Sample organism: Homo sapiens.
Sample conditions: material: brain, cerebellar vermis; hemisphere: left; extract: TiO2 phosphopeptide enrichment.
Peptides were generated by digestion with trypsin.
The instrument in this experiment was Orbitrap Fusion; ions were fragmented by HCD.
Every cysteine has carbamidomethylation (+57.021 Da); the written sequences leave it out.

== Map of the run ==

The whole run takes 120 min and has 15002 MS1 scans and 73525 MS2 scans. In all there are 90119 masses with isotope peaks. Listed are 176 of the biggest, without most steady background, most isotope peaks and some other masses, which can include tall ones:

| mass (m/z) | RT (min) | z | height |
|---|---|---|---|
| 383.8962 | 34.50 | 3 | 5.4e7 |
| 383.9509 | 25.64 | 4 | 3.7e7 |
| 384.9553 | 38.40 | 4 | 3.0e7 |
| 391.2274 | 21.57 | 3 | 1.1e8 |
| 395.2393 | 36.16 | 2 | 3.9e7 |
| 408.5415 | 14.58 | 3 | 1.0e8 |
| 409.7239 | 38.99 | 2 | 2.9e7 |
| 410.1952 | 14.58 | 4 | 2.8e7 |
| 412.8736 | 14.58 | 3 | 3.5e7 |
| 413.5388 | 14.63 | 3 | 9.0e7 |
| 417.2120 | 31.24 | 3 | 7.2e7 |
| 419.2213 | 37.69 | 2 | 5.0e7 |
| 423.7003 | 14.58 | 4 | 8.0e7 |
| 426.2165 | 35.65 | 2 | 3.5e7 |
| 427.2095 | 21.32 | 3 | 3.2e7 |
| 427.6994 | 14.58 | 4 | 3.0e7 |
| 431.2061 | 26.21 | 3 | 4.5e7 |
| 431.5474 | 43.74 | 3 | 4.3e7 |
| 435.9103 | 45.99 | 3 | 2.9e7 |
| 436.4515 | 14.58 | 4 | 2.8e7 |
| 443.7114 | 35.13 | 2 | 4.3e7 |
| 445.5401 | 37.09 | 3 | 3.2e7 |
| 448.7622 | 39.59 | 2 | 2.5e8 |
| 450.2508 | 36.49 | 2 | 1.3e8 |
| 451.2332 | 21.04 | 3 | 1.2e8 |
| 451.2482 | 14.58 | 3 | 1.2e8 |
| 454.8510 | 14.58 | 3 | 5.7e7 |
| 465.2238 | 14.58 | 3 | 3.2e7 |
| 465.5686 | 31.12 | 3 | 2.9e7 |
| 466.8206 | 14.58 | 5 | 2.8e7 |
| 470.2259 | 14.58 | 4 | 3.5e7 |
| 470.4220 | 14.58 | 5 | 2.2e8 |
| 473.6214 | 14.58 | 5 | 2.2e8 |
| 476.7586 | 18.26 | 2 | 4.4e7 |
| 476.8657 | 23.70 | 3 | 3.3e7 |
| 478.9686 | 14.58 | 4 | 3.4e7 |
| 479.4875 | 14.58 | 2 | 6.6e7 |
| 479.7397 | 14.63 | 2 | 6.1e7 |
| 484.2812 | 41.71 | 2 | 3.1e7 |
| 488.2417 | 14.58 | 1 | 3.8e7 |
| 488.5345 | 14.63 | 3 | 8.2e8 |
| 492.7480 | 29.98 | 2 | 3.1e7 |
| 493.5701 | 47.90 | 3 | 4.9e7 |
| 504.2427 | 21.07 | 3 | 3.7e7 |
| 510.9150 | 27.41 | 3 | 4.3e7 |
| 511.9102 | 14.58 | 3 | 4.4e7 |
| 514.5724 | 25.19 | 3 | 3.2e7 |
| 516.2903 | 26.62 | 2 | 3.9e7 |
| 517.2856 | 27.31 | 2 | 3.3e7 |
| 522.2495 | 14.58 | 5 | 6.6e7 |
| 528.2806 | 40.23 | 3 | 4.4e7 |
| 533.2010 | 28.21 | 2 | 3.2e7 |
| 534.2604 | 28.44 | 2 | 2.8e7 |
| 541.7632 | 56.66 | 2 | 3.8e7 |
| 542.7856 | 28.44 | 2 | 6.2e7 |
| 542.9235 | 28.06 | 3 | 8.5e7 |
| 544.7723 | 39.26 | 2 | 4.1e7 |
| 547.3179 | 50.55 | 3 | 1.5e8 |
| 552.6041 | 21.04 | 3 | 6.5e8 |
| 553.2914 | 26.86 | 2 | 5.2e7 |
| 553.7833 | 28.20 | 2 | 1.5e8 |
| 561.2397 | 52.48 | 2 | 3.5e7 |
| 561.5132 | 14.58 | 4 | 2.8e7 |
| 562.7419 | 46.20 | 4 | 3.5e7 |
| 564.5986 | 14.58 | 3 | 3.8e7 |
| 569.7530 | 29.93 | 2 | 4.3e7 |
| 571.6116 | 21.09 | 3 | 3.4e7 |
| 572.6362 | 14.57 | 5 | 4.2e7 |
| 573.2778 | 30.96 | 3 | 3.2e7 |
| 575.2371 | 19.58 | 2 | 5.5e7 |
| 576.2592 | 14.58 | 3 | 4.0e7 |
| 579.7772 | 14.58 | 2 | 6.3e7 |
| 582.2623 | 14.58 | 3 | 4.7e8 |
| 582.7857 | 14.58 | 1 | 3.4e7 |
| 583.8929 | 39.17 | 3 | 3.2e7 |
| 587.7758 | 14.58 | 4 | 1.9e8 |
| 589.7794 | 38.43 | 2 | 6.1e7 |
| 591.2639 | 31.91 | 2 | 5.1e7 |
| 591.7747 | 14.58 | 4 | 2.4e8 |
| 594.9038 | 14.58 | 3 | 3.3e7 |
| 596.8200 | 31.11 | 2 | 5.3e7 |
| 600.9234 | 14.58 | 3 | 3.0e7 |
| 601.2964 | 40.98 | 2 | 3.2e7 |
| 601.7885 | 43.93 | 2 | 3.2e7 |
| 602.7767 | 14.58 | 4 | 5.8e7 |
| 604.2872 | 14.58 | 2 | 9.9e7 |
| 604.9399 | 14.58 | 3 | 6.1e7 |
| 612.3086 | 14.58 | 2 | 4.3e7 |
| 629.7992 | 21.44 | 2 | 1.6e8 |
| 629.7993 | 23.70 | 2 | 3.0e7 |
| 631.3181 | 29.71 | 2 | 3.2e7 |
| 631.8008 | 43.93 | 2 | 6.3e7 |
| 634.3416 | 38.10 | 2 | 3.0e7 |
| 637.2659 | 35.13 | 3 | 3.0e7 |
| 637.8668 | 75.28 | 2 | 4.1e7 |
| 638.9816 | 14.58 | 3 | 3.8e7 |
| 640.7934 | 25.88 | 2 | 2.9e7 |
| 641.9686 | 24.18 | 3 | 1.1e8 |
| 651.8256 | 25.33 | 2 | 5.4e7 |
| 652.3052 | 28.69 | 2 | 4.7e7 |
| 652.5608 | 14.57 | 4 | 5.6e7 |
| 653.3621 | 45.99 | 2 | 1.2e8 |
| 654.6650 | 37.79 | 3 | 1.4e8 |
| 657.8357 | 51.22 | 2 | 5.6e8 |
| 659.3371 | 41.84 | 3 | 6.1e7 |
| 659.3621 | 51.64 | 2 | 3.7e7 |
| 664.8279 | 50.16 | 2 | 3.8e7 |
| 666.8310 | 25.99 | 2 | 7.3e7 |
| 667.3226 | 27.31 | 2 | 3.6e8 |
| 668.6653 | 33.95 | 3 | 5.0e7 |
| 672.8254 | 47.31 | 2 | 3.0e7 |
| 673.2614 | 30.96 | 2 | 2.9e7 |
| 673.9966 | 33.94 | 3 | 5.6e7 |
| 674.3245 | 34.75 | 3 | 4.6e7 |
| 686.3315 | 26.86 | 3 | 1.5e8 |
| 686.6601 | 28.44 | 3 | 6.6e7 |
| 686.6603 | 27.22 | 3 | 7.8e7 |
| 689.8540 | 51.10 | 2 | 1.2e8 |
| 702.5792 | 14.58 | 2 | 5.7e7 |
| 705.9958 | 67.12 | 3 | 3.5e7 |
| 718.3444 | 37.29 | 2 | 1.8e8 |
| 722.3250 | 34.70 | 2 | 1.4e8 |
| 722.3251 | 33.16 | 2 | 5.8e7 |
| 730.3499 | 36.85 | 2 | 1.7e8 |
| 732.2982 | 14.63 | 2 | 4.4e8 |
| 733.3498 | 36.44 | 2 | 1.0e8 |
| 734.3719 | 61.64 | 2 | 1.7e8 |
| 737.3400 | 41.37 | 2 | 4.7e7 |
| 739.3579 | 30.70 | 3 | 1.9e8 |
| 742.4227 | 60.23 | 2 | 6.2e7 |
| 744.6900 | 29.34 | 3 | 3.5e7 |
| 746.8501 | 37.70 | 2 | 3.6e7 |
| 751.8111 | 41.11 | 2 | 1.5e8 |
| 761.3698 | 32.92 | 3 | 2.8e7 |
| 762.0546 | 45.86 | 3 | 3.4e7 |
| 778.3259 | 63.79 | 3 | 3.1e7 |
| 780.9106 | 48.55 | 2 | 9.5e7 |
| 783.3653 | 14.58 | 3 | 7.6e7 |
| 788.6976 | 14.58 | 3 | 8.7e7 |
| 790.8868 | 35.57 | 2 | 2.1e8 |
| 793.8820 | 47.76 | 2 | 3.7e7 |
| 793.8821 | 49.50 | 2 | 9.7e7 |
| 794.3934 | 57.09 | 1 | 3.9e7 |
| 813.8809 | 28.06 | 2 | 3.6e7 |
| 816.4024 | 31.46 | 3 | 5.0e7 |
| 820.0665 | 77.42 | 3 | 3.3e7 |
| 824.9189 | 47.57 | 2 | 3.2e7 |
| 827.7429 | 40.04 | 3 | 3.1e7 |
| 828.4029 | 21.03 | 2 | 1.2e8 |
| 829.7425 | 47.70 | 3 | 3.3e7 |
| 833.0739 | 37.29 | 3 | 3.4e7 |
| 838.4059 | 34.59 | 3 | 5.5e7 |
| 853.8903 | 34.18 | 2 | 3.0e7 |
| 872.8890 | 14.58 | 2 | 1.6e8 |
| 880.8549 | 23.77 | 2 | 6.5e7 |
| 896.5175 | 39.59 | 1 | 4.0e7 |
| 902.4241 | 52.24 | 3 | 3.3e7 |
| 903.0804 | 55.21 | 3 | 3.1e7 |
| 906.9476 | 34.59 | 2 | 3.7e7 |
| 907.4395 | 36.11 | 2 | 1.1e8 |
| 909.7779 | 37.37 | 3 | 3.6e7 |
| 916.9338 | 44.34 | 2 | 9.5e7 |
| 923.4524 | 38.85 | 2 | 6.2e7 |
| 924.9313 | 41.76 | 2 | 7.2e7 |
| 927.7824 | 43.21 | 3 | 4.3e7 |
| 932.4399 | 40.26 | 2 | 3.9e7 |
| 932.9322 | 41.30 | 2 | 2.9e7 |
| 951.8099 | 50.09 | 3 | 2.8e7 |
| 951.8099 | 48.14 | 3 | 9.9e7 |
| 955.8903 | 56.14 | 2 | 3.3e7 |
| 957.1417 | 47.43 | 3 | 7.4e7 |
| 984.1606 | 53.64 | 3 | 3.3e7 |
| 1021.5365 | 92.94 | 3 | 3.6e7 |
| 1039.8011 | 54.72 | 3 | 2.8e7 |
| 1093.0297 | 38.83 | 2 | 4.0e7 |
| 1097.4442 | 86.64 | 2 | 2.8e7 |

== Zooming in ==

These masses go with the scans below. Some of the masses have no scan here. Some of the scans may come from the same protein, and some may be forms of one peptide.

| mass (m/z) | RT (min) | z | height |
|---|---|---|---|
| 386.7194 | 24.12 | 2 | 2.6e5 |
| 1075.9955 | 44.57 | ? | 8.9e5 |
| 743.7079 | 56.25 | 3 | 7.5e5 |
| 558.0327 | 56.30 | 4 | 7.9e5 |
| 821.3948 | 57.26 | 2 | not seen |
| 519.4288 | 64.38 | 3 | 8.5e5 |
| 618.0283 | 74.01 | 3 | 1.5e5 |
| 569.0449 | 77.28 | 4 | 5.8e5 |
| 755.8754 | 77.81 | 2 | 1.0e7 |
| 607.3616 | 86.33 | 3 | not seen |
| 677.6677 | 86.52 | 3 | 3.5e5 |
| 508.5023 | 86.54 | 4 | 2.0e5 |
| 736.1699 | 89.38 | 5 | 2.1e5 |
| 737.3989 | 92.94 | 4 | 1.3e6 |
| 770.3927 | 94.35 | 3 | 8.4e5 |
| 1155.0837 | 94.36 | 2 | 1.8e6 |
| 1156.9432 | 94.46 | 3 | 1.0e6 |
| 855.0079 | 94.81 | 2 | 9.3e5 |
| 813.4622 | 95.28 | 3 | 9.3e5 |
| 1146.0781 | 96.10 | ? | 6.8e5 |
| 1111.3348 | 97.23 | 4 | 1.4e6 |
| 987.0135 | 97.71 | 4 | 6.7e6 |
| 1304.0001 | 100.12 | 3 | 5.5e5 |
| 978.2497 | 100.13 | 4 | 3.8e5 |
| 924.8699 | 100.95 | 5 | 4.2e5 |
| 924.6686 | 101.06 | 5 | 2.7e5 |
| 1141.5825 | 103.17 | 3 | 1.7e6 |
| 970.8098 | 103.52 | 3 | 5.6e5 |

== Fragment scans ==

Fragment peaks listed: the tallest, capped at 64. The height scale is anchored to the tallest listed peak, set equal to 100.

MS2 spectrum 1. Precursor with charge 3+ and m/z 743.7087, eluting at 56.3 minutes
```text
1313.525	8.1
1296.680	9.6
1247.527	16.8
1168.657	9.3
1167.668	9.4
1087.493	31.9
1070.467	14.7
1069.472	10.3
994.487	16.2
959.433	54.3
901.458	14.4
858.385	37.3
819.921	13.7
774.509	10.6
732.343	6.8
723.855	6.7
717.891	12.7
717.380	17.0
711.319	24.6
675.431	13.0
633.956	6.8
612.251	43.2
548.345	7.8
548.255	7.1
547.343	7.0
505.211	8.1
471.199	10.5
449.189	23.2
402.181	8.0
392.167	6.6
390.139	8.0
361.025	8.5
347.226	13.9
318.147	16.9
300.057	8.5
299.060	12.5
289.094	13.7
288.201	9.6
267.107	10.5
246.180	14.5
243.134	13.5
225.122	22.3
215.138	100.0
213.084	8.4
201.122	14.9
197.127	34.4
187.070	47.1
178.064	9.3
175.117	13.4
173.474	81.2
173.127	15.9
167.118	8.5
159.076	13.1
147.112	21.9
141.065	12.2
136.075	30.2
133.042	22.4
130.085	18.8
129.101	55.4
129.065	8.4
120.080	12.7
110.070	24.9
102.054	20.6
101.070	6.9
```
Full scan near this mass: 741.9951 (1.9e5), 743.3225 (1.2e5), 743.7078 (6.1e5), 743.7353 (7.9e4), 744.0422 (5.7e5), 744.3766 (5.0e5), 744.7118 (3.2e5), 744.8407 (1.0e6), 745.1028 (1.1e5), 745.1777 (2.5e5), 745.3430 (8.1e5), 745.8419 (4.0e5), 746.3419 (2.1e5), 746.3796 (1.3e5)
Top hit: ELGEYGFHEYTEVKTVTVK, high
Fragment annotation:
- 215.138: a2+
- 129.101: y1-H2O+
- 136.075: Y immonium
- 110.070: H immonium
- 225.122: b2-H2O+
- 147.112: y1+
- 102.054: a1+
- 130.085: y1-NH3+
- 717.380: y12++
- 246.180: y2+
- 347.226: y3+
- 243.134: b2+
- 675.431: y6+
- 120.080: F immonium
- 774.509: y7+
- 471.199: int. GFHE
- 1296.680: y11+
- 1167.668: y10+
- 547.343: y5+

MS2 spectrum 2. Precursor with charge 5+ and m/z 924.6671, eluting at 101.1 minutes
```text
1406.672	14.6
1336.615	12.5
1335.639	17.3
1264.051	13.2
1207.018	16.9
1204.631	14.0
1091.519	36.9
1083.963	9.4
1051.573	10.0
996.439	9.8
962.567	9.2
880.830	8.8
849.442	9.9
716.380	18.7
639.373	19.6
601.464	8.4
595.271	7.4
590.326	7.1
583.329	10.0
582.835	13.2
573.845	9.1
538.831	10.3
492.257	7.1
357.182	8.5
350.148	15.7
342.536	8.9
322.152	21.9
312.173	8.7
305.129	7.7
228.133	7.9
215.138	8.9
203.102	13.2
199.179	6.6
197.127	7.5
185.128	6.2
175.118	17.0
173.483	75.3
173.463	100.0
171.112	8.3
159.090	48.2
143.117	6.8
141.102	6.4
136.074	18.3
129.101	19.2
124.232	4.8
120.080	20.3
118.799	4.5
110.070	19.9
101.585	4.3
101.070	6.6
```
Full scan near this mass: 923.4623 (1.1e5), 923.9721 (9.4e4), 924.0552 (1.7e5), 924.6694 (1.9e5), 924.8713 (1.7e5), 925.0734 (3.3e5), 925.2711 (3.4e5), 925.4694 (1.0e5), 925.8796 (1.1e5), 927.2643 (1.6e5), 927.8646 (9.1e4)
Top hit: TTPLEKNAPVLLALLGIWYINCFGCETHAMLPYDQYLHR with an M+1 precursor, low; alternatively TTPLEKNAPVLLALLGIWYIN[+0.9840]CFGCETHAMLPYDQYLHR, low
Fragment annotation (top candidate):
- 159.090: W immonium
- 1091.519: y8+
- 120.080: F immonium
- 110.070: H immonium
- 639.373: b12++
- 716.380: y5+
- 136.074: Y immonium
- 1335.639: y10+
- 175.118: y1+
- 1406.672: y11+
- 203.102: b2+
- 582.835: b11++
- 1051.573: b10+
- 996.439: y23+++
- 312.173: y2+
- 101.070: Q immonium

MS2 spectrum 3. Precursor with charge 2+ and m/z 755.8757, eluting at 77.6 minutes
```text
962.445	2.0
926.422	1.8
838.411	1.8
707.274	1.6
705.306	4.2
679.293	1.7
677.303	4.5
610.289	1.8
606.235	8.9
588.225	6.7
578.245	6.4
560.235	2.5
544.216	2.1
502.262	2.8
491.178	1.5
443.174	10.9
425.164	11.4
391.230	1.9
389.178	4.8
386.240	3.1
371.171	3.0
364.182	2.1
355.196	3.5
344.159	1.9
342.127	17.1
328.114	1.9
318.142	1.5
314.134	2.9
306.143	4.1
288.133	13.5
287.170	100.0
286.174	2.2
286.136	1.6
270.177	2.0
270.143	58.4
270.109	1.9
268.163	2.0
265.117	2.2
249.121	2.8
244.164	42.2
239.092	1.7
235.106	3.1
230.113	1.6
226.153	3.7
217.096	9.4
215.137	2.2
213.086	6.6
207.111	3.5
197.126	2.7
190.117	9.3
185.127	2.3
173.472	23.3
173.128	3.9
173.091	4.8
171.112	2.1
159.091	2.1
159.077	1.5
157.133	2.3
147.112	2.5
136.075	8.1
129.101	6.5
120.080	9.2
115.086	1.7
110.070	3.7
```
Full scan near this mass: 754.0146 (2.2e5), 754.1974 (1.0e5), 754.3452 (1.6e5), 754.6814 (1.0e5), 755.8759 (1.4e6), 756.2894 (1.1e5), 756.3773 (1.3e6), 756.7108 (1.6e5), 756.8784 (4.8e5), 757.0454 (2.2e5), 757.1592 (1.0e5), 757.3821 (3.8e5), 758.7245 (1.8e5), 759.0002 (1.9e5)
Top hit: unknown

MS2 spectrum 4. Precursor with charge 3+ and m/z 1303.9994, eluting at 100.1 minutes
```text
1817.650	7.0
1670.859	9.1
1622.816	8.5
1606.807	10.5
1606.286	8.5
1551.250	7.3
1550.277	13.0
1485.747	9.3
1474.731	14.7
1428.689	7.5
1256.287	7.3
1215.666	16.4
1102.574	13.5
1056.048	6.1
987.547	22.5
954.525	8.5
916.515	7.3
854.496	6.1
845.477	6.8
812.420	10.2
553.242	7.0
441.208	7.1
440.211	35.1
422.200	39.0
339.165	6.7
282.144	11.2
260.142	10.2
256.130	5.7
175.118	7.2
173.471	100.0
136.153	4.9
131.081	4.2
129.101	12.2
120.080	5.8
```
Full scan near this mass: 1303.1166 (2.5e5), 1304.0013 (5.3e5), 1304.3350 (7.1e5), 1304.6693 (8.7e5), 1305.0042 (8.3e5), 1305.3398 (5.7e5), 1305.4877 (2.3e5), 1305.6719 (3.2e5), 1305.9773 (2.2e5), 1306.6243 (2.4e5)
Top hit: [-17.0265]-QVAGTMKLELAQYREVAAFAQFGSDLDAATQQLLSR, fairly high
Fragment annotation:
- 422.200: b5-H2O+
- 440.211: b5+
- 987.547: y9+
- 1215.666: y11+
- 1474.731: y14+
- 1102.574: y10+
- 282.144: b3+
- 260.142: int. MK
- 812.420: b8+
- 1606.286: y29++
- 1428.689: y26++
- 916.515: y8+
- 175.118: y1+
- 553.242: b6-H2O+
- 845.477: y7+
- 339.165: b4+
- 120.080: F immonium

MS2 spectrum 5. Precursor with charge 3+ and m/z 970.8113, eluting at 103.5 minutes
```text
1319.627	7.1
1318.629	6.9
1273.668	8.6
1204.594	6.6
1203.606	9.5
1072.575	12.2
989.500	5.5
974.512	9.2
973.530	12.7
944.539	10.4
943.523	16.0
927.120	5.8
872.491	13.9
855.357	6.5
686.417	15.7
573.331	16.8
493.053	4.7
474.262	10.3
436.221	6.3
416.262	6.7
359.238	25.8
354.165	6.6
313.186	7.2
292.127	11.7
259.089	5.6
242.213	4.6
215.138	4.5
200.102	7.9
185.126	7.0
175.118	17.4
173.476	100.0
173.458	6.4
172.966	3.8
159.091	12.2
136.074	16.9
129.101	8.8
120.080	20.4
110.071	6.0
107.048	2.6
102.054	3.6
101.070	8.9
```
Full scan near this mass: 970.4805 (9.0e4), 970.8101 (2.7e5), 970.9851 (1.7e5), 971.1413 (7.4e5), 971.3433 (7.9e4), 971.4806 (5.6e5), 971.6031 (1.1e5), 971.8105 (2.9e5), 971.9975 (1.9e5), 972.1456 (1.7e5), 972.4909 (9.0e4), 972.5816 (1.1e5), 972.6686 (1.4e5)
Top hit: LAQAASLYQFQADANDMEAWLVDALR, fairly high
Fragment annotation:
- 359.238: y3+
- 120.080: F immonium
- 175.118: y1+
- 136.074: Y immonium
- 573.331: y5+
- 943.523: y8+
- 686.417: y6+
- 872.491: y7+
- 159.091: W immonium
- 1072.575: y9+
- 292.127: int. YQ
- 474.262: y4+
- 1203.606: y10+
- 101.070: Q immonium
- 200.102: int. AQ
- 313.186: b3+
- 1319.627: y11+ 13C
- 185.126: b2+
- 1318.629: y11+
- 1204.594: b11-NH3+
- 102.054: E immonium

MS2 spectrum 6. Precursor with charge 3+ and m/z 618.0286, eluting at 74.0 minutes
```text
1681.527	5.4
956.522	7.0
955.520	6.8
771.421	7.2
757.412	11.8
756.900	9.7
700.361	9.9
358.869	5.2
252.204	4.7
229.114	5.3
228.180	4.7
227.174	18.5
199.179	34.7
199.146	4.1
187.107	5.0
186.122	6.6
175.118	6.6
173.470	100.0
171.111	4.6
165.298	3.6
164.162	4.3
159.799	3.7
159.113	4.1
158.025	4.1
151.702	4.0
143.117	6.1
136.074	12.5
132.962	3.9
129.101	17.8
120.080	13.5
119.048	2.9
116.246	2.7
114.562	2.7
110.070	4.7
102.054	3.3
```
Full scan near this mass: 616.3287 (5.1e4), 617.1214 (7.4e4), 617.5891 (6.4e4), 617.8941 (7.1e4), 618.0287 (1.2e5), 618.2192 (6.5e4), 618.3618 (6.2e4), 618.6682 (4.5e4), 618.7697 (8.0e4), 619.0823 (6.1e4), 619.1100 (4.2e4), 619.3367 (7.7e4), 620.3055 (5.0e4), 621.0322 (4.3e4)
Top hit: ILIIGNSSVGKTSFLFR, low; alternatively LLIIGNSSVGKTSFLFR, very low; alternatively LLLIGNSSVGKTSFLFR, very low
Fragment annotation (top candidate):
- 199.179: a2+
- 227.174: b2+
- 120.080: F immonium
- 757.412: b15-NH3++
- 700.361: y13++
- 756.900: y14++
- 956.522: y8+ 13C
- 955.520: y8+
- 175.118: y1+

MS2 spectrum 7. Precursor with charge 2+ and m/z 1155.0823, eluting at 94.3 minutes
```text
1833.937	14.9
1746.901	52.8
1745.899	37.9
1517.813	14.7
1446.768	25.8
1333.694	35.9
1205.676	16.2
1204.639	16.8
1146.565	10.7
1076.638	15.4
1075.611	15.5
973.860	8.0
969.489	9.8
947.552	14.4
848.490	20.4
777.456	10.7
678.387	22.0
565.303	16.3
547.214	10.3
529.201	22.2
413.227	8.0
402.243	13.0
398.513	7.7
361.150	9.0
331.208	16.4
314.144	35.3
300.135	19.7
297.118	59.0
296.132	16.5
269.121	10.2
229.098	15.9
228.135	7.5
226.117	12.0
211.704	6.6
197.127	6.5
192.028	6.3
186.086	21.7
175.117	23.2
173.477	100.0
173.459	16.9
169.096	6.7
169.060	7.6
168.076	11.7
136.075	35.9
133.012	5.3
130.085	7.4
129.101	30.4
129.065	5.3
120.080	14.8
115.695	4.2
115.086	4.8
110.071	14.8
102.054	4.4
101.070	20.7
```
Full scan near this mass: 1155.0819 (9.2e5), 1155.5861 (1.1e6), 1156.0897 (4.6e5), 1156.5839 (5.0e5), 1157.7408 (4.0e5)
Top hit: QGQYSPMAIEEQVAVIYAGVR, high
Fragment annotation:
- 297.118: b3-NH3+
- 1746.901: y16+ 13C
- 1745.899: y16+
- 136.075: Y immonium
- 1333.694: y12+
- 314.144: b3+
- 1446.768: y13+
- 175.117: y1+
- 678.387: y6+
- 186.086: b2+
- 101.070: a1+
- 848.490: y8+
- 300.135: int. PMA
- 1204.639: y11+
- 296.132: b3-H2O+
- 331.208: y3+
- 565.303: y5+
- 229.098: int. PM
- 1075.611: y10+
- 1517.813: y14+
- 947.552: y9+
- 402.243: y4+
- 168.076: b2-H2O+
- 777.456: y7+
- 1146.565: precursor-NH3++
- 547.214: b5-NH3+
- 169.060: b2-NH3+
- 129.065: int. AG
- 102.054: E immonium

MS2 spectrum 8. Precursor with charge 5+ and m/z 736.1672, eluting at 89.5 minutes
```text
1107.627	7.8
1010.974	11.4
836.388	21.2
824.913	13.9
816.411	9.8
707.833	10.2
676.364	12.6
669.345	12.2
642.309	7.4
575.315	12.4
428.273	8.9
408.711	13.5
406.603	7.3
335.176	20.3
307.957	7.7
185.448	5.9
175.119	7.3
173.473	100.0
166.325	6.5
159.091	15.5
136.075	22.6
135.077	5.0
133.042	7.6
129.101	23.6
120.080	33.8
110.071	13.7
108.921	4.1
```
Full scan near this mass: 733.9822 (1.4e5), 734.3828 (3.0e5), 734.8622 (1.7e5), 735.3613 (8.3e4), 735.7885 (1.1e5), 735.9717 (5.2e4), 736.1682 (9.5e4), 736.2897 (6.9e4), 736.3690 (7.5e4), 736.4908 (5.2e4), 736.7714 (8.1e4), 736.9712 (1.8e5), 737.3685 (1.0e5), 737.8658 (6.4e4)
Top hit: IRFHDFLGDSWGILFSHPRDFTPVCTTELGR, fairly high
Fragment annotation:
- 120.080: F immonium
- 836.388: y7+
- 335.176: b5++
- 159.091: W immonium
- 824.913: y14++
- 110.071: H immonium
- 408.711: b6++
- 676.364: y6+
- 575.315: y5+
- 669.345: b5+
- 707.833: b12-NH3++
- 816.411: b6+
- 133.042: C(cam) immonium
- 175.119: y1+
- 185.448: b4+++

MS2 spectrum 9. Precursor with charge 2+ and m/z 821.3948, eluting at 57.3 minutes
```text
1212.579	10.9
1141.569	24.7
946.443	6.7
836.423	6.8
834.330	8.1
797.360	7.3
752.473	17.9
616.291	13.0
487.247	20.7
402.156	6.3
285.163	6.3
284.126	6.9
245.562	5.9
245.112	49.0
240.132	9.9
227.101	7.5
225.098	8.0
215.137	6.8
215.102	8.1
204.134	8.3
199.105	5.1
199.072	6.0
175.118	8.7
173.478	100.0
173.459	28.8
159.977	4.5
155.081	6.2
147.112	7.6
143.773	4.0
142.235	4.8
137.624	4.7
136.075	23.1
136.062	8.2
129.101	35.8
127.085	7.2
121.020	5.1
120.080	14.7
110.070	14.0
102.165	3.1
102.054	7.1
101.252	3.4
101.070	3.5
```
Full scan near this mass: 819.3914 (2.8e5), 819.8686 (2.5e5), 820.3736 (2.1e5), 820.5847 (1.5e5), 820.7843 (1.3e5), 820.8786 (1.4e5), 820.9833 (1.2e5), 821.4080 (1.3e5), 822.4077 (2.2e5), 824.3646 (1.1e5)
Top hit: unidentified

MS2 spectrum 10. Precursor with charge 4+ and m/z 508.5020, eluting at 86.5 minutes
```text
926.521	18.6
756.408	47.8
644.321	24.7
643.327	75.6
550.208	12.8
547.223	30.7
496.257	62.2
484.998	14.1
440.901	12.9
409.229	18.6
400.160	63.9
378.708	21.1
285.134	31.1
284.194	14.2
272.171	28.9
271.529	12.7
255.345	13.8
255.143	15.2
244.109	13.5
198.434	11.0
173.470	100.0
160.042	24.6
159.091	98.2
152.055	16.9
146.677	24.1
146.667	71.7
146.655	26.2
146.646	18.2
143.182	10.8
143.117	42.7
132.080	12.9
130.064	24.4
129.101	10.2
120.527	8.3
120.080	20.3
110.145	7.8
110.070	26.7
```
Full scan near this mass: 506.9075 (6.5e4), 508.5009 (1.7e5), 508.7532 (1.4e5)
Top hit: FHDFLGDSWGILFSHPR, high
Fragment annotation:
- 159.091: W immonium
- 643.327: y5+
- 400.160: b3+
- 496.257: y4+
- 756.408: y6+
- 285.134: b2+
- 547.223: b4+
- 272.171: y2+
- 110.070: H immonium
- 378.708: y6++
- 120.080: F immonium
- 926.521: y8+
- 409.229: y3+
- 255.143: y2-NH3+
- 284.194: int. GIL
- 244.109: int. WG

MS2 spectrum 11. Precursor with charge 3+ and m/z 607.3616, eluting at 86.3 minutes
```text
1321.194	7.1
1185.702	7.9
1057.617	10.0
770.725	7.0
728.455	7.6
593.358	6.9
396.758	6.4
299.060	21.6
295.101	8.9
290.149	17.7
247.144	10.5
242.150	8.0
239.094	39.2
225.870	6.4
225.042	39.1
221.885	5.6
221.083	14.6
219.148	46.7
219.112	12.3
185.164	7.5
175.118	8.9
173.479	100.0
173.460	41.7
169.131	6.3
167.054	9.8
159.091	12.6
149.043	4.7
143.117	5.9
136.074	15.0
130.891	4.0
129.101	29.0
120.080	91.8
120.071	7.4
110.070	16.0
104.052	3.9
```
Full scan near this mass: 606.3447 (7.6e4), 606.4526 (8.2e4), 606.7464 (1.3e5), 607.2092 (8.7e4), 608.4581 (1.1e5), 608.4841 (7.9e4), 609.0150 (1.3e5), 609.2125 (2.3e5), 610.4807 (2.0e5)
Top hit: FVFAAVKDTILQLNLK, fairly high
Fragment annotation:
- 120.080: F immonium
- 219.148: a2+
- 129.101: y1-H2O+
- 290.149: int. FAA
- 247.144: b2+
- 1057.617: y9+
- 242.150: int. AAV
- 1185.702: y10+
- 728.455: y6+
- 593.358: y10++

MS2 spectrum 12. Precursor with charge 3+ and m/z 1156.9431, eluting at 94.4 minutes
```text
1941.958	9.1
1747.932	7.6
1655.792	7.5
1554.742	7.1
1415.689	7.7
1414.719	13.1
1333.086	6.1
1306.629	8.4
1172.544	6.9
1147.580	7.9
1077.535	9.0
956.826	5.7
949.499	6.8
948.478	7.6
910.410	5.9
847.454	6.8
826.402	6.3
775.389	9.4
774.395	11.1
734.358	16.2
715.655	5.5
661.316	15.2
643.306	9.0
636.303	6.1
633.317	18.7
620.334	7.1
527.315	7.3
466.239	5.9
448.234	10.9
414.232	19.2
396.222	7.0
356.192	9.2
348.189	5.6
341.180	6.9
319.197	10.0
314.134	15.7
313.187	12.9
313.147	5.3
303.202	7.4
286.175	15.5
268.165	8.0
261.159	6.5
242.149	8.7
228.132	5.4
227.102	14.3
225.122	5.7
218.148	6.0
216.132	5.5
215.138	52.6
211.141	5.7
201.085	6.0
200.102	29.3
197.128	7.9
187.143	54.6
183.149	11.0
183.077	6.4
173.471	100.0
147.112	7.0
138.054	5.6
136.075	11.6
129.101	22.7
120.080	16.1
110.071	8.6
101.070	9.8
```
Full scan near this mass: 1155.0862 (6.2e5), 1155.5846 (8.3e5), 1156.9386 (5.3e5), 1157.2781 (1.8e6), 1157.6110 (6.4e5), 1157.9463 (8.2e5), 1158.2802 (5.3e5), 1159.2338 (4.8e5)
Top hit: TLAQLNPESSLFIIASKTFTTQETITNAETAK, high
Fragment annotation:
- 187.143: a2+
- 215.138: b2+
- 200.102: int. AQ
- 129.101: y1-H2O+
- 414.232: b4+
- 633.317: y6+
- 734.358: y7+
- 120.080: F immonium
- 314.134: int. PES
- 286.175: b3+
- 661.316: int. PESSLF
- 227.102: int. PE
- 1414.719: y26++
- 313.187: int. LAQ
- 448.234: y4+
- 319.197: y3+
- 101.070: Q immonium
- 356.192: int. QLN
- 1941.958: y18+
- 1077.535: y10+
- 242.149: int. QL
- 1306.629: y12+
- 268.165: b3-H2O+
- 197.128: b2-H2O+
- 948.478: y9+
- 1655.792: y15+
- 527.315: b5+
- 1554.742: y14+
- 396.222: b4-H2O+
- 147.112: y1+
- 847.454: y8+
- 949.499: b18-NH3++
- 261.159: int. LF
- 183.077: int. AE-H2O
- 201.085: int. AE
- 218.148: y2+
- 466.239: y9-NH3++
- 348.189: int. SLF
- 216.132: int. SK
- 228.132: int. LN

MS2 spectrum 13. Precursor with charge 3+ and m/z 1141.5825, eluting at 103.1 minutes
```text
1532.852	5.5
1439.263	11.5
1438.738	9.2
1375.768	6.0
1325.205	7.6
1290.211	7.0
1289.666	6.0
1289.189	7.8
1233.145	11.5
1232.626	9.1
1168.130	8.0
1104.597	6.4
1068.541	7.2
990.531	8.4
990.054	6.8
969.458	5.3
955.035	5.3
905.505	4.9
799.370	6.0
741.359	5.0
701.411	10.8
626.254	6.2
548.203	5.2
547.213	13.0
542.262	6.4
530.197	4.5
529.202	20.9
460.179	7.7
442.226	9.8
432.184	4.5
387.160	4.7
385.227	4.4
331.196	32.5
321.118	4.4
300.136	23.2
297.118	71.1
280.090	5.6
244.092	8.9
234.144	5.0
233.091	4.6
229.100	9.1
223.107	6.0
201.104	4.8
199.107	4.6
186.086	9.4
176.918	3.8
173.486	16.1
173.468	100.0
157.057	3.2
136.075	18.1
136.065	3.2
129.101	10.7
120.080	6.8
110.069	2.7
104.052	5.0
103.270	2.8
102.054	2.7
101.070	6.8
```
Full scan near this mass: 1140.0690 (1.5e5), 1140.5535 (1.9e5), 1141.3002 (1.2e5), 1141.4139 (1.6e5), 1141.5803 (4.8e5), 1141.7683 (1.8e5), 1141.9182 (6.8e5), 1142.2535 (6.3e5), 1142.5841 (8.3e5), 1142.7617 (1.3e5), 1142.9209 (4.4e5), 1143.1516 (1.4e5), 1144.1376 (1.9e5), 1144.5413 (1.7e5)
Top hit: [-17.0265]-QGQYSPMAIEEQVAVIYAGVRGYLDKLEPSK, fairly high
Fragment annotation:
- 297.118: b3+
- 331.196: y3+
- 300.136: int. PMA
- 529.202: b5-H2O+
- 136.075: Y immonium
- 547.213: b5+
- 701.411: y6+
- 129.101: y1-H2O+
- 442.226: y4-H2O+
- 186.086: int. GQ
- 1438.738: y26++
- 229.100: int. PM
- 1168.130: y21++
- 1289.189: y23++
- 460.179: b4+
- 101.070: Q immonium
- 990.054: y18++
- 542.262: int. PMAIE
- 626.254: b6-H2O+
- 280.090: b3-NH3+
- 1532.852: y14+
- 234.144: y2+
- 104.052: M immonium
- 201.104: int. PM-CO
- 432.184: a4+
- 102.054: E immonium

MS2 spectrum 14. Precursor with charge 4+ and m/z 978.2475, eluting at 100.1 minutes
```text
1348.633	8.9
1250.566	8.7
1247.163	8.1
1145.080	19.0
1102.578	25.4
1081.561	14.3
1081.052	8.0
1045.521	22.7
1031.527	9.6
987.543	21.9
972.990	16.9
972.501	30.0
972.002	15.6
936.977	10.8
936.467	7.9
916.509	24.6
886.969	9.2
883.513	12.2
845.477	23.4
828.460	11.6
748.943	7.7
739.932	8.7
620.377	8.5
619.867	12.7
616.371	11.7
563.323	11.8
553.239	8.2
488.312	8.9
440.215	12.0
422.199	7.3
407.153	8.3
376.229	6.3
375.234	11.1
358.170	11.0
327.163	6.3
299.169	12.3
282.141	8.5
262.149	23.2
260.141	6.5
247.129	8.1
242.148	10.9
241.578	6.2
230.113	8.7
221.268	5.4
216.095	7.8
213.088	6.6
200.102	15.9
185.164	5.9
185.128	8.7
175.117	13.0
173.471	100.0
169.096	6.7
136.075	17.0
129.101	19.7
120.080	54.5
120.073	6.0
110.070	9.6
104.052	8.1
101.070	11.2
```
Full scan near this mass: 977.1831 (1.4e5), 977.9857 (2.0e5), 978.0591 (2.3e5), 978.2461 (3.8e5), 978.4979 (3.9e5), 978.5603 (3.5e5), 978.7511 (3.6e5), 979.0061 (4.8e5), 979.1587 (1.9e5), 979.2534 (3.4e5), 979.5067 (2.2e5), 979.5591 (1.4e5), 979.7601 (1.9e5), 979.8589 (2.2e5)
Same neutral mass as scan 4, in a different charge state and at about the same time. Recurring here: that scan's b3+, b5+, y1+, y7+, y8+, y9+ and y10+.
Top hit: [-17.0265]-QVAGTMKLELAQYREVAAFAQFGSDLDAATQQLLSR, fairly high
Fragment annotation:
- 120.080: F immonium
- 972.501: b18++ 13C
- 1102.578: y10+
- 916.509: y8+
- 845.477: y7+
- 262.149: y2+
- 1045.521: b19++
- 987.543: y9+
- 1145.080: b21++
- 136.075: Y immonium
- 200.102: int. AQ
- 972.002: b18++
- 1081.561: b20++ 13C
- 175.117: y1+
- 440.215: b5+
- 616.371: y5+
- 828.460: y7-NH3+
- 101.070: Q immonium
- 375.234: y3+
- 358.170: int. TQQ
- 242.148: int. QL
- 936.977: b17++ 13C
- 488.312: y4+
- 185.128: int. LA
- 230.113: int. TQ
- 282.141: b3+
- 407.153: int. FGSD
- 553.239: b6-H2O+
- 104.052: M immonium
- 1081.052: b20++
- 936.467: b17++
- 422.199: b5-H2O+
- 260.141: int. MK

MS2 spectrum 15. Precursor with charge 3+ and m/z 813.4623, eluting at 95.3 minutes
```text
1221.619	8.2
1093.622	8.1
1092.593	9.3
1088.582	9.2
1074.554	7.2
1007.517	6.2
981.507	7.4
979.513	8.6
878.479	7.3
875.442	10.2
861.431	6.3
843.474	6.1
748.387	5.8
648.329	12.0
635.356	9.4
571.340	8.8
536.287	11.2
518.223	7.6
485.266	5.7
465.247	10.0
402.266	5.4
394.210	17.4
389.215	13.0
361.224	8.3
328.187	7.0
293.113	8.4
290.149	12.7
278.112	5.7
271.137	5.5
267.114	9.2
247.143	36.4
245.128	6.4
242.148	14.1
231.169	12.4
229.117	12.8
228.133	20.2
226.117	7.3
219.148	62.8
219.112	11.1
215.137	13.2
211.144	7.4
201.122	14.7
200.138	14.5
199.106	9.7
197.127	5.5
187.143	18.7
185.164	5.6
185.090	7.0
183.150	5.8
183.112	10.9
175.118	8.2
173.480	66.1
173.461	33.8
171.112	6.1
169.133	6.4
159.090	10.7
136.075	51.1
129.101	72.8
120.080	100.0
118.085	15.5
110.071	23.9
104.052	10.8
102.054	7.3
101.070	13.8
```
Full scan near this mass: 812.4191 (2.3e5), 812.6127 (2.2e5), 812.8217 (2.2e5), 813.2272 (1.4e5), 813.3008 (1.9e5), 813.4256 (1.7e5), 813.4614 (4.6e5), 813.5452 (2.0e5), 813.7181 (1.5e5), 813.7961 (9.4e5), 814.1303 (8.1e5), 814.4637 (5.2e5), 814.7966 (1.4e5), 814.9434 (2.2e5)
Top hit: FVFAAVKDTILQLNLKEYNLV, high
Fragment annotation:
- 120.080: F immonium
- 219.148: a2+
- 136.075: Y immonium
- 247.143: b2+
- 394.210: b3+
- 118.085: y1+
- 242.148: int. AAV
- 101.070: Q immonium
- 389.215: int. VFAA
- 290.149: int. FAA
- 231.169: y2+
- 536.287: b5+
- 465.247: b4+
- 635.356: b6+
- 1092.593: b10+
- 1088.582: y9-NH3+
- 979.513: b9+
- 878.479: b8+
- 102.054: E immonium
- 328.187: y3-NH3+
- 861.431: b8-NH3+
- 748.387: y6-NH3+
- 485.266: int. NLKE

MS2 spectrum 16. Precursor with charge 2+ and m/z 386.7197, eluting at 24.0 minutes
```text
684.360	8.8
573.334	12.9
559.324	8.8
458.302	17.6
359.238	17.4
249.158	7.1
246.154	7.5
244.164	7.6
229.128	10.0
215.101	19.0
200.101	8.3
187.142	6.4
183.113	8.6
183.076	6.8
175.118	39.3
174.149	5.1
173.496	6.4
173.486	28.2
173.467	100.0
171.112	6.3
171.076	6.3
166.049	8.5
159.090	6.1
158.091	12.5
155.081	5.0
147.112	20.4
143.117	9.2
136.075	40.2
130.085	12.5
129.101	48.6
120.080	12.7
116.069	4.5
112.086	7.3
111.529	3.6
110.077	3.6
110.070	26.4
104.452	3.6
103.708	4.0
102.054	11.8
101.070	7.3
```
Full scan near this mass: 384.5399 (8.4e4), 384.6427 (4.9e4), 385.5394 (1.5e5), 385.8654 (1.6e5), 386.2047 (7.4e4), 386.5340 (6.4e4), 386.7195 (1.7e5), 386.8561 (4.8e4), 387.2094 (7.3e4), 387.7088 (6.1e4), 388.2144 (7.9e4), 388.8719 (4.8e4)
Top hit: AQDVLAR, fairly high
Fragment annotation:
- 175.118: y1+
- 458.302: y4+
- 359.238: y3+
- 573.334: y5+
- 158.091: y1-NH3+
- 229.128: y2-NH3+
- 684.360: y6-NH3+
- 200.101: b2+
- 246.154: y2+
- 112.086: R-NH3 immonium
- 101.070: Q immonium
- 183.076: b2-NH3+

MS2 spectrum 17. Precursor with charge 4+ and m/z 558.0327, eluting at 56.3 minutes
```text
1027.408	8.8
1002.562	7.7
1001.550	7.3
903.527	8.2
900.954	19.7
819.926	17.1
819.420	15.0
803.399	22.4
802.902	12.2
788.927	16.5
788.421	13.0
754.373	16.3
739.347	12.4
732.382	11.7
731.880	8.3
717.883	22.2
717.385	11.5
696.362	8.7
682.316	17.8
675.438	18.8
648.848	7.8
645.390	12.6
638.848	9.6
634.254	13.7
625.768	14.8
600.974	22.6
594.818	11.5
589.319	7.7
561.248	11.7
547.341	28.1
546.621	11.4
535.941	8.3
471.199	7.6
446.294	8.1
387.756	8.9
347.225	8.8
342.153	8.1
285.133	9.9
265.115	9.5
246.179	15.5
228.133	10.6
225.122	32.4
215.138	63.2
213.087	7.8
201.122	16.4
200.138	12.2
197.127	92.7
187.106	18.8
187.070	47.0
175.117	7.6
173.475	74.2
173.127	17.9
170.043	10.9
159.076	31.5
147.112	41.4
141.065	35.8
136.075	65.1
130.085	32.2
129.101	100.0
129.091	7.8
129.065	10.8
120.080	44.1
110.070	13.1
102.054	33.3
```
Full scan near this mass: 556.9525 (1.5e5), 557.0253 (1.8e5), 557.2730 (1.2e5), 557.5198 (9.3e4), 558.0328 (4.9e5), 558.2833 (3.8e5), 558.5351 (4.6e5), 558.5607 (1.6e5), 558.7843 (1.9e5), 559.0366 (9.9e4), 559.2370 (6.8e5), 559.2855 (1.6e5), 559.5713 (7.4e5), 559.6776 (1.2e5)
Same neutral mass as scan 1, in a different charge state and at about the same time. Shared peaks include scan 1's y1+, y2+, y3+, y5+, y6+ and y12++.
Top hit: ELGEYGFHEYTEVKTVTVK, high
Fragment annotation:
- 129.101: y1-H2O+
- 136.075: Y immonium
- 215.138: a2+
- 120.080: F immonium
- 147.112: y1+
- 102.054: a1+
- 225.122: b2-H2O+
- 130.085: y1-NH3+
- 547.341: y5+
- 600.974: y15+++
- 900.954: y15++
- 675.438: y6+
- 819.926: y14++ 13C
- 246.179: y2+
- 819.420: y14++
- 110.070: H immonium
- 717.385: y12++
- 546.621: y14+++
- 387.756: y7++
- 347.225: y3+
- 446.294: y4+
- 342.153: int. GFH
- 648.848: y11++
- 471.199: int. GFHE

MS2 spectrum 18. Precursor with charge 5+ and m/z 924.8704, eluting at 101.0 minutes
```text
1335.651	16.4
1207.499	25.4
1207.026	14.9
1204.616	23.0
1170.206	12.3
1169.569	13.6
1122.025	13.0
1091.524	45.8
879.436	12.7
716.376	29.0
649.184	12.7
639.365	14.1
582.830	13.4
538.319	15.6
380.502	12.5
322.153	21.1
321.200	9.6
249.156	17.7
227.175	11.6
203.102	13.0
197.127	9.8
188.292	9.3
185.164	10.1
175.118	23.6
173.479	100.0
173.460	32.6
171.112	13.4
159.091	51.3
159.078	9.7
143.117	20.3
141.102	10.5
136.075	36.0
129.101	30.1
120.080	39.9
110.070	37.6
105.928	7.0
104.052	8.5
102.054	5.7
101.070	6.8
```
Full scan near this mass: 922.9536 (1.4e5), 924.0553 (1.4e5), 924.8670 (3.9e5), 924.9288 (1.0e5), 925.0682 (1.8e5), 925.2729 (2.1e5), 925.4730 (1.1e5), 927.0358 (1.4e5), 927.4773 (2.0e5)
Top hit: TTPLEKNAPVLLALLGIWYINCFGCETHAMLPYDQYLHR with an M+2 precursor, low
Fragment annotation:
- 159.091: W immonium
- 1091.524: y8+
- 120.080: F immonium
- 110.070: H immonium
- 136.075: Y immonium
- 716.376: y5+
- 175.118: y1+
- 1204.616: y9+
- 143.117: int. LG-CO
- 1335.651: y10+
- 639.365: b12++
- 582.830: b11++
- 171.112: int. LG
- 203.102: b2+
- 227.175: int. LL
- 197.127: int. PV
- 104.052: M immonium
- 101.070: Q immonium
- 102.054: E immonium

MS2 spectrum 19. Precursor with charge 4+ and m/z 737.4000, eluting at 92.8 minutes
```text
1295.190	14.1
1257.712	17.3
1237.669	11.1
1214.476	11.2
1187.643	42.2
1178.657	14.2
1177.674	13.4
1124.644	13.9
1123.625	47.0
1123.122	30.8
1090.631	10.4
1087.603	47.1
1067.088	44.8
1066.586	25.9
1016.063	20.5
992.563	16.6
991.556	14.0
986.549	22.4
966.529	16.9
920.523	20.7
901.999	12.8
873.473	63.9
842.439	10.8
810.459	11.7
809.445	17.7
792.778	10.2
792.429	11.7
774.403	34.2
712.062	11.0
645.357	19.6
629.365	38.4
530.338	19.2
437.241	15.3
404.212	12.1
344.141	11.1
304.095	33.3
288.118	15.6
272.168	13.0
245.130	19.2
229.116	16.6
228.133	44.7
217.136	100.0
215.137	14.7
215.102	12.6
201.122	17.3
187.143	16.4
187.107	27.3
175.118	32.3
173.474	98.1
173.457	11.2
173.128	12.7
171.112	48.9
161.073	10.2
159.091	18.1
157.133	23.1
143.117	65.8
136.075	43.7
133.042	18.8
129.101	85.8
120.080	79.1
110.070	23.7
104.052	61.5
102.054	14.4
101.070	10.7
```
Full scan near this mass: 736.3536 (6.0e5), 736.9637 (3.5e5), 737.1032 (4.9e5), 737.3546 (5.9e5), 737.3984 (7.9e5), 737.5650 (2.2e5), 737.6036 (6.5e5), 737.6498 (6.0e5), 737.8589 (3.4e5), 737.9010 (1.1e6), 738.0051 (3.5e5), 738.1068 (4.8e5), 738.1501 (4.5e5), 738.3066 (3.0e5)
Top hit: VAGMDVELTVEERNLLSVAYKNVIGAR, high
Fragment annotation:
- 143.117: a2+
- 104.052: M immonium
- 171.112: b2+
- 1123.625: y20++ 13C
- 1067.088: y19++ 13C
- 228.133: b3+
- 136.075: Y immonium
- 1187.643: y21++
- 629.365: y6+
- 304.095: int. GMD
- 175.118: y1+
- 1123.122: y20++
- 1066.586: y19++
- 920.523: y8+
- 1016.063: y18++
- 966.529: y17++
- 992.563: y9+ 13C
- 102.054: E immonium
- 1178.657: y21-H2O++
- 991.556: y9+
- 1177.674: y11+
- 901.999: y16++
- 344.141: int. DVE
- 1090.631: y10+

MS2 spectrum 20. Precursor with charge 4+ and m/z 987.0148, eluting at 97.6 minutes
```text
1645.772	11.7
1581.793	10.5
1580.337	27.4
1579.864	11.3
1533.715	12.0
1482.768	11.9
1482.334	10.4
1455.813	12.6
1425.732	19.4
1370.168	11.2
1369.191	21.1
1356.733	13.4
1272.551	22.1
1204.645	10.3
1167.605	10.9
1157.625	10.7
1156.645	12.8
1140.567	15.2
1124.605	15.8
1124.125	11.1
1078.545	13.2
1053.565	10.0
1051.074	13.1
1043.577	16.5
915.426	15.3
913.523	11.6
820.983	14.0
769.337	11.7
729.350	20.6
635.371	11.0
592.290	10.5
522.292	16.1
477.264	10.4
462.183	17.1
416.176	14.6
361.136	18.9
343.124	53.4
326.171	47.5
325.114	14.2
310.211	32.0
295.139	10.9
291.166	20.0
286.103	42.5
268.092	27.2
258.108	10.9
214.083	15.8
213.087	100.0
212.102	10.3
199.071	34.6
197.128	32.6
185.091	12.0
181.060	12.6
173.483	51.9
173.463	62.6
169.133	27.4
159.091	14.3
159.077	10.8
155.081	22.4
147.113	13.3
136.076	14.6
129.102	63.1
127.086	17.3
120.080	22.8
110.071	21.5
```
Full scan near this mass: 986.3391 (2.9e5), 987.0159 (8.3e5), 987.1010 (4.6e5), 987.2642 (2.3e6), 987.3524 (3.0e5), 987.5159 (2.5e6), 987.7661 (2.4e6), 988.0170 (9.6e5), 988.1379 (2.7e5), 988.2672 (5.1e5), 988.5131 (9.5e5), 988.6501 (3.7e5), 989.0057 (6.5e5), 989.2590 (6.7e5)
Top hit: [+42.0106]-SSSGTPDLPVLLTDLKIQYTKIFINNEWHDSVSGK, fairly high
Fragment annotation:
- 129.102: y1-H2O+
- 343.124: b4-H2O+
- 326.171: int. PDL
- 286.103: b3-H2O+
- 199.071: b2-H2O+
- 310.211: int. LPV
- 120.080: F immonium
- 1272.551: y11+
- 110.071: H immonium
- 729.350: y7+
- 291.166: y3+
- 1425.732: b14+
- 361.136: b4+
- 462.183: b5+
- 522.292: int. PDLPV
- 915.426: y8+
- 136.076: Y immonium
- 159.091: W immonium
- 147.113: y1+
- 1078.545: b11-H2O+
- 769.337: b8-H2O+
- 1645.772: y14+
- 1579.864: y27++
- 635.371: int. PDLPVL
- 592.290: y6+
- 477.264: y5+
- 1053.565: y27+++

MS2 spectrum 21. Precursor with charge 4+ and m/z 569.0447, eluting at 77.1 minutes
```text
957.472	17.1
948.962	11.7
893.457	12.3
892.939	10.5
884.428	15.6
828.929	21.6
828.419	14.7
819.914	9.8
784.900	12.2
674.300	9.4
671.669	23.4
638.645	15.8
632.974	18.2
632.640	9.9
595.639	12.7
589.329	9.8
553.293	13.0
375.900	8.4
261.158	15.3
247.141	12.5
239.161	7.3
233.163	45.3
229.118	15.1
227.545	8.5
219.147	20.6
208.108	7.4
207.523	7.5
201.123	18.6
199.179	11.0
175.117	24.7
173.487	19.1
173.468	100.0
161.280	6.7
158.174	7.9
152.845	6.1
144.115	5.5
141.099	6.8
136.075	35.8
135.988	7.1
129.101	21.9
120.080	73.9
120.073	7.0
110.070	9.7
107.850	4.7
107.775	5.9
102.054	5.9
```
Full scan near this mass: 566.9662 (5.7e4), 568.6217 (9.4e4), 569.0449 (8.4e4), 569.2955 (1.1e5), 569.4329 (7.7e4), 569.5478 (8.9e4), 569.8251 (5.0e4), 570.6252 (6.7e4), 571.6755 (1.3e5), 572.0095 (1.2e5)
Top hit: IFVEESIYDEFVRRSVER, fairly high
Fragment annotation:
- 120.080: F immonium
- 233.163: a2+
- 136.075: Y immonium
- 175.117: y1+
- 671.669: y16+++
- 828.929: y13++ 13C
- 219.147: int. FV-CO
- 201.123: int. SI
- 957.472: y15++
- 638.645: y15+++
- 884.428: y14-NH3++
- 261.158: b2+
- 229.118: int. VE
- 828.419: y13++
- 595.639: y14+++
- 247.141: int. FV
- 784.900: y12++
- 948.962: y15-NH3++
- 892.939: y14++
- 589.329: y9++
- 819.914: y13-NH3++
- 102.054: E immonium

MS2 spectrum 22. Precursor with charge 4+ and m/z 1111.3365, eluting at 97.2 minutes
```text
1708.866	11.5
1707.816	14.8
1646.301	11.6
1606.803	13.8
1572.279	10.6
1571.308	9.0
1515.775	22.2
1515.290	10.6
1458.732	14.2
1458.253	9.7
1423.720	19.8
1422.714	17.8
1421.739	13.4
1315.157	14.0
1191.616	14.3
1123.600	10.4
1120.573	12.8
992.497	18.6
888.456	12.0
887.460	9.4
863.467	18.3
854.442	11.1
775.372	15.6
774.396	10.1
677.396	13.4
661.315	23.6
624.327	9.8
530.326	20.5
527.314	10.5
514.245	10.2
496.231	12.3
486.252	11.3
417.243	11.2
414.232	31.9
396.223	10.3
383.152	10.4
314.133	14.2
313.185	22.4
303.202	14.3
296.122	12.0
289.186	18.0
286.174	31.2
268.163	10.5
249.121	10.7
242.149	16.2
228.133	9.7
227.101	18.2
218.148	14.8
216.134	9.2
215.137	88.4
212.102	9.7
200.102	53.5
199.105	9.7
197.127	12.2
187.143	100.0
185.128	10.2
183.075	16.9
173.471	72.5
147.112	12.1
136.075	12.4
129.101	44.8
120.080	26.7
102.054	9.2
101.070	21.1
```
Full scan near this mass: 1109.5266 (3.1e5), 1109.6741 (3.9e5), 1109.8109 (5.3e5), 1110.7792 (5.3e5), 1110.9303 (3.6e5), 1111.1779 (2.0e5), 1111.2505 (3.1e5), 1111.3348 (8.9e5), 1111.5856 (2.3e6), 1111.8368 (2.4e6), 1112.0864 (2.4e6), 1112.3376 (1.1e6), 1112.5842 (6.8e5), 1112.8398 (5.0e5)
Against scan 12, this peptide measures about 973.51 Da heavier. The peaks in common include scan 12's b2+, b3+, b4+, b5+, y1+ and y2+. Shifted by that mass: scan 12's y4+ to 1421.739 (y12+ here), y6+ to 1606.803 (y14+ here).
Top hit: TLAQLNPESSLFIIASKTFTTQETITNAETAKEWFLQAAK, fairly high
Fragment annotation:
- 187.143: a2+
- 215.137: b2+
- 200.102: int. AQ
- 129.101: y1-H2O+
- 414.232: b4+
- 286.174: b3+
- 120.080: F immonium
- 661.315: int. PESSLF
- 313.185: int. LAQ
- 101.070: Q immonium
- 530.326: y5+
- 863.467: y7+
- 227.101: int. PE
- 289.186: y3+
- 1422.714: y25++
- 242.149: int. QL
- 218.148: y2+
- 314.133: int. PES
- 1315.157: y23++
- 1606.803: y14+
- 677.396: y6+
- 1421.739: y12+
- 197.127: b2-H2O+
- 147.112: y1+
- 296.122: int. PES-H2O
- 417.243: y4+
- 854.442: y15++
- 249.121: int. TF
- 268.163: b3-H2O+
- 527.314: b5+
- 1123.600: b21-H2O++
- 396.223: b4-H2O+
- 185.128: int. LA
- 514.245: int. PESSL
- 624.327: b6-NH3+
- 199.105: int. PE-CO
- 228.133: int. LN
- 212.102: int. NP
- 1458.253: y26++
- 216.134: int. SK
- 102.054: E immonium
- 1571.308: y28++

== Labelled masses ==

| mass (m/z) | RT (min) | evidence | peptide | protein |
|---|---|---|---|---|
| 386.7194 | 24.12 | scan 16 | AQDVLAR | ATP1A2 |
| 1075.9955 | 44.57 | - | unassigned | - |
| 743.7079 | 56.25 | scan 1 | ELGEYGFHEYTEVKTVTVK | ALDH1A1 |
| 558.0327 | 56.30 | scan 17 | ELGEYGFHEYTEVKTVTVK | ALDH1A1 |
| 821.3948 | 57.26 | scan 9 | unassigned | - |
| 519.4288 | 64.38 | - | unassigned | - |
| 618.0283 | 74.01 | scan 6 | ILIIGNSSVGKTSFLFR (I or L uncertain) | RAB3A (or a close relative) |
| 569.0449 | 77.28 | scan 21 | IFVEESIYDEFVRRSVER | ALDH1A1 |
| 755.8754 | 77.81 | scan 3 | unassigned | - |
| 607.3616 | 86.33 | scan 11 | FVFAAVKDTILQLNLK | GNA11 (or a close relative) |
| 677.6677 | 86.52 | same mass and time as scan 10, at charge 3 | FHDFLGDSWGILFSHPR | PRDX6 |
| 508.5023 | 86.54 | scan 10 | FHDFLGDSWGILFSHPR | PRDX6 |
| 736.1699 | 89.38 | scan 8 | IRFHDFLGDSWGILFSHPRDFTPVCTTELGR | PRDX6 |
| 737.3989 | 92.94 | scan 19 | VAGMDVELTVEERNLLSVAYKNVIGAR | YWHAE |
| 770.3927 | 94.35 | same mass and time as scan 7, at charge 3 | QGQYSPMAIEEQVAVIYAGVR | ATP5F1A |
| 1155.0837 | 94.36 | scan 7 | QGQYSPMAIEEQVAVIYAGVR | ATP5F1A |
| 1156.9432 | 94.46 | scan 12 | TLAQLNPESSLFIIASKTFTTQETITNAETAK | GPI |
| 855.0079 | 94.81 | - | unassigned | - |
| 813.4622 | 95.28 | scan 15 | FVFAAVKDTILQLNLKEYNLV | GNA11 (or a close relative) |
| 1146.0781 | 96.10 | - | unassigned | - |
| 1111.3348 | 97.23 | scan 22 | TLAQLNPESSLFIIASKTFTTQETITNAETAKEWFLQAAK | GPI |
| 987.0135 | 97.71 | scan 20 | [+42.0106]-SSSGTPDLPVLLTDLKIQYTKIFINNEWHDSVSGK | ALDH1A1 |
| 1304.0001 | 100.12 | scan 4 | [-17.0265]-QVAGTMKLELAQYREVAAFAQFGSDLDAATQQLLSR | ATP5F1A |
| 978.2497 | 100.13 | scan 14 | [-17.0265]-QVAGTMKLELAQYREVAAFAQFGSDLDAATQQLLSR | ATP5F1A |
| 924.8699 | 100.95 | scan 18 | TTPLEKNAPVLLALLGIWYINCFGCETHAMLPYDQYLHR with an M+2 precursor (uncertain) | GPI, if the peptide is right |
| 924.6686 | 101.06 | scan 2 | TTPLEKNAPVLLALLGIWYINCFGCETHAMLPYDQYLHR with an M+1 precursor (uncertain) | GPI |
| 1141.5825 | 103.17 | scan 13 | [-17.0265]-QGQYSPMAIEEQVAVIYAGVRGYLDKLEPSK | ATP5F1A |
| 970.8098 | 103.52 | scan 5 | LAQAASLYQFQADANDMEAWLVDALR | SPTBN2 |

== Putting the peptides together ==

- Scans 1, 17, 20 and 21: 3 peptides of Aldehyde dehydrogenase 1A1 (ALDH1A1, P00352). These scans cover residues 2-36, 309-326 and 477-495 of its 501 residues.
- Scans 2, 12 and 22: 3 peptides of Glucose-6-phosphate isomerase (GPI, P06744). These scans cover residues 195-234 and 309-347 of its 558 residues. Scan 18 may belong here too.
- Scans 4, 7, 13 and 14: 3 peptides of ATP synthase F(1) complex subunit alpha, mitochondrial (ATP5F1A, P25705). These scans cover residues 428-463 and 473-503 of its 553 residues.
- Scans 8 and 10: 2 peptides of Peroxiredoxin-6 (PRDX6, P30041). These scans cover residues 23-53 of its 224 residues.
- Scans 11 and 15: 2 peptides of Guanine nucleotide-binding protein subunit alpha-11 (GNA11, P29992). These scans cover residues 339-359 of its 359 residues. Each could also come from a close relative.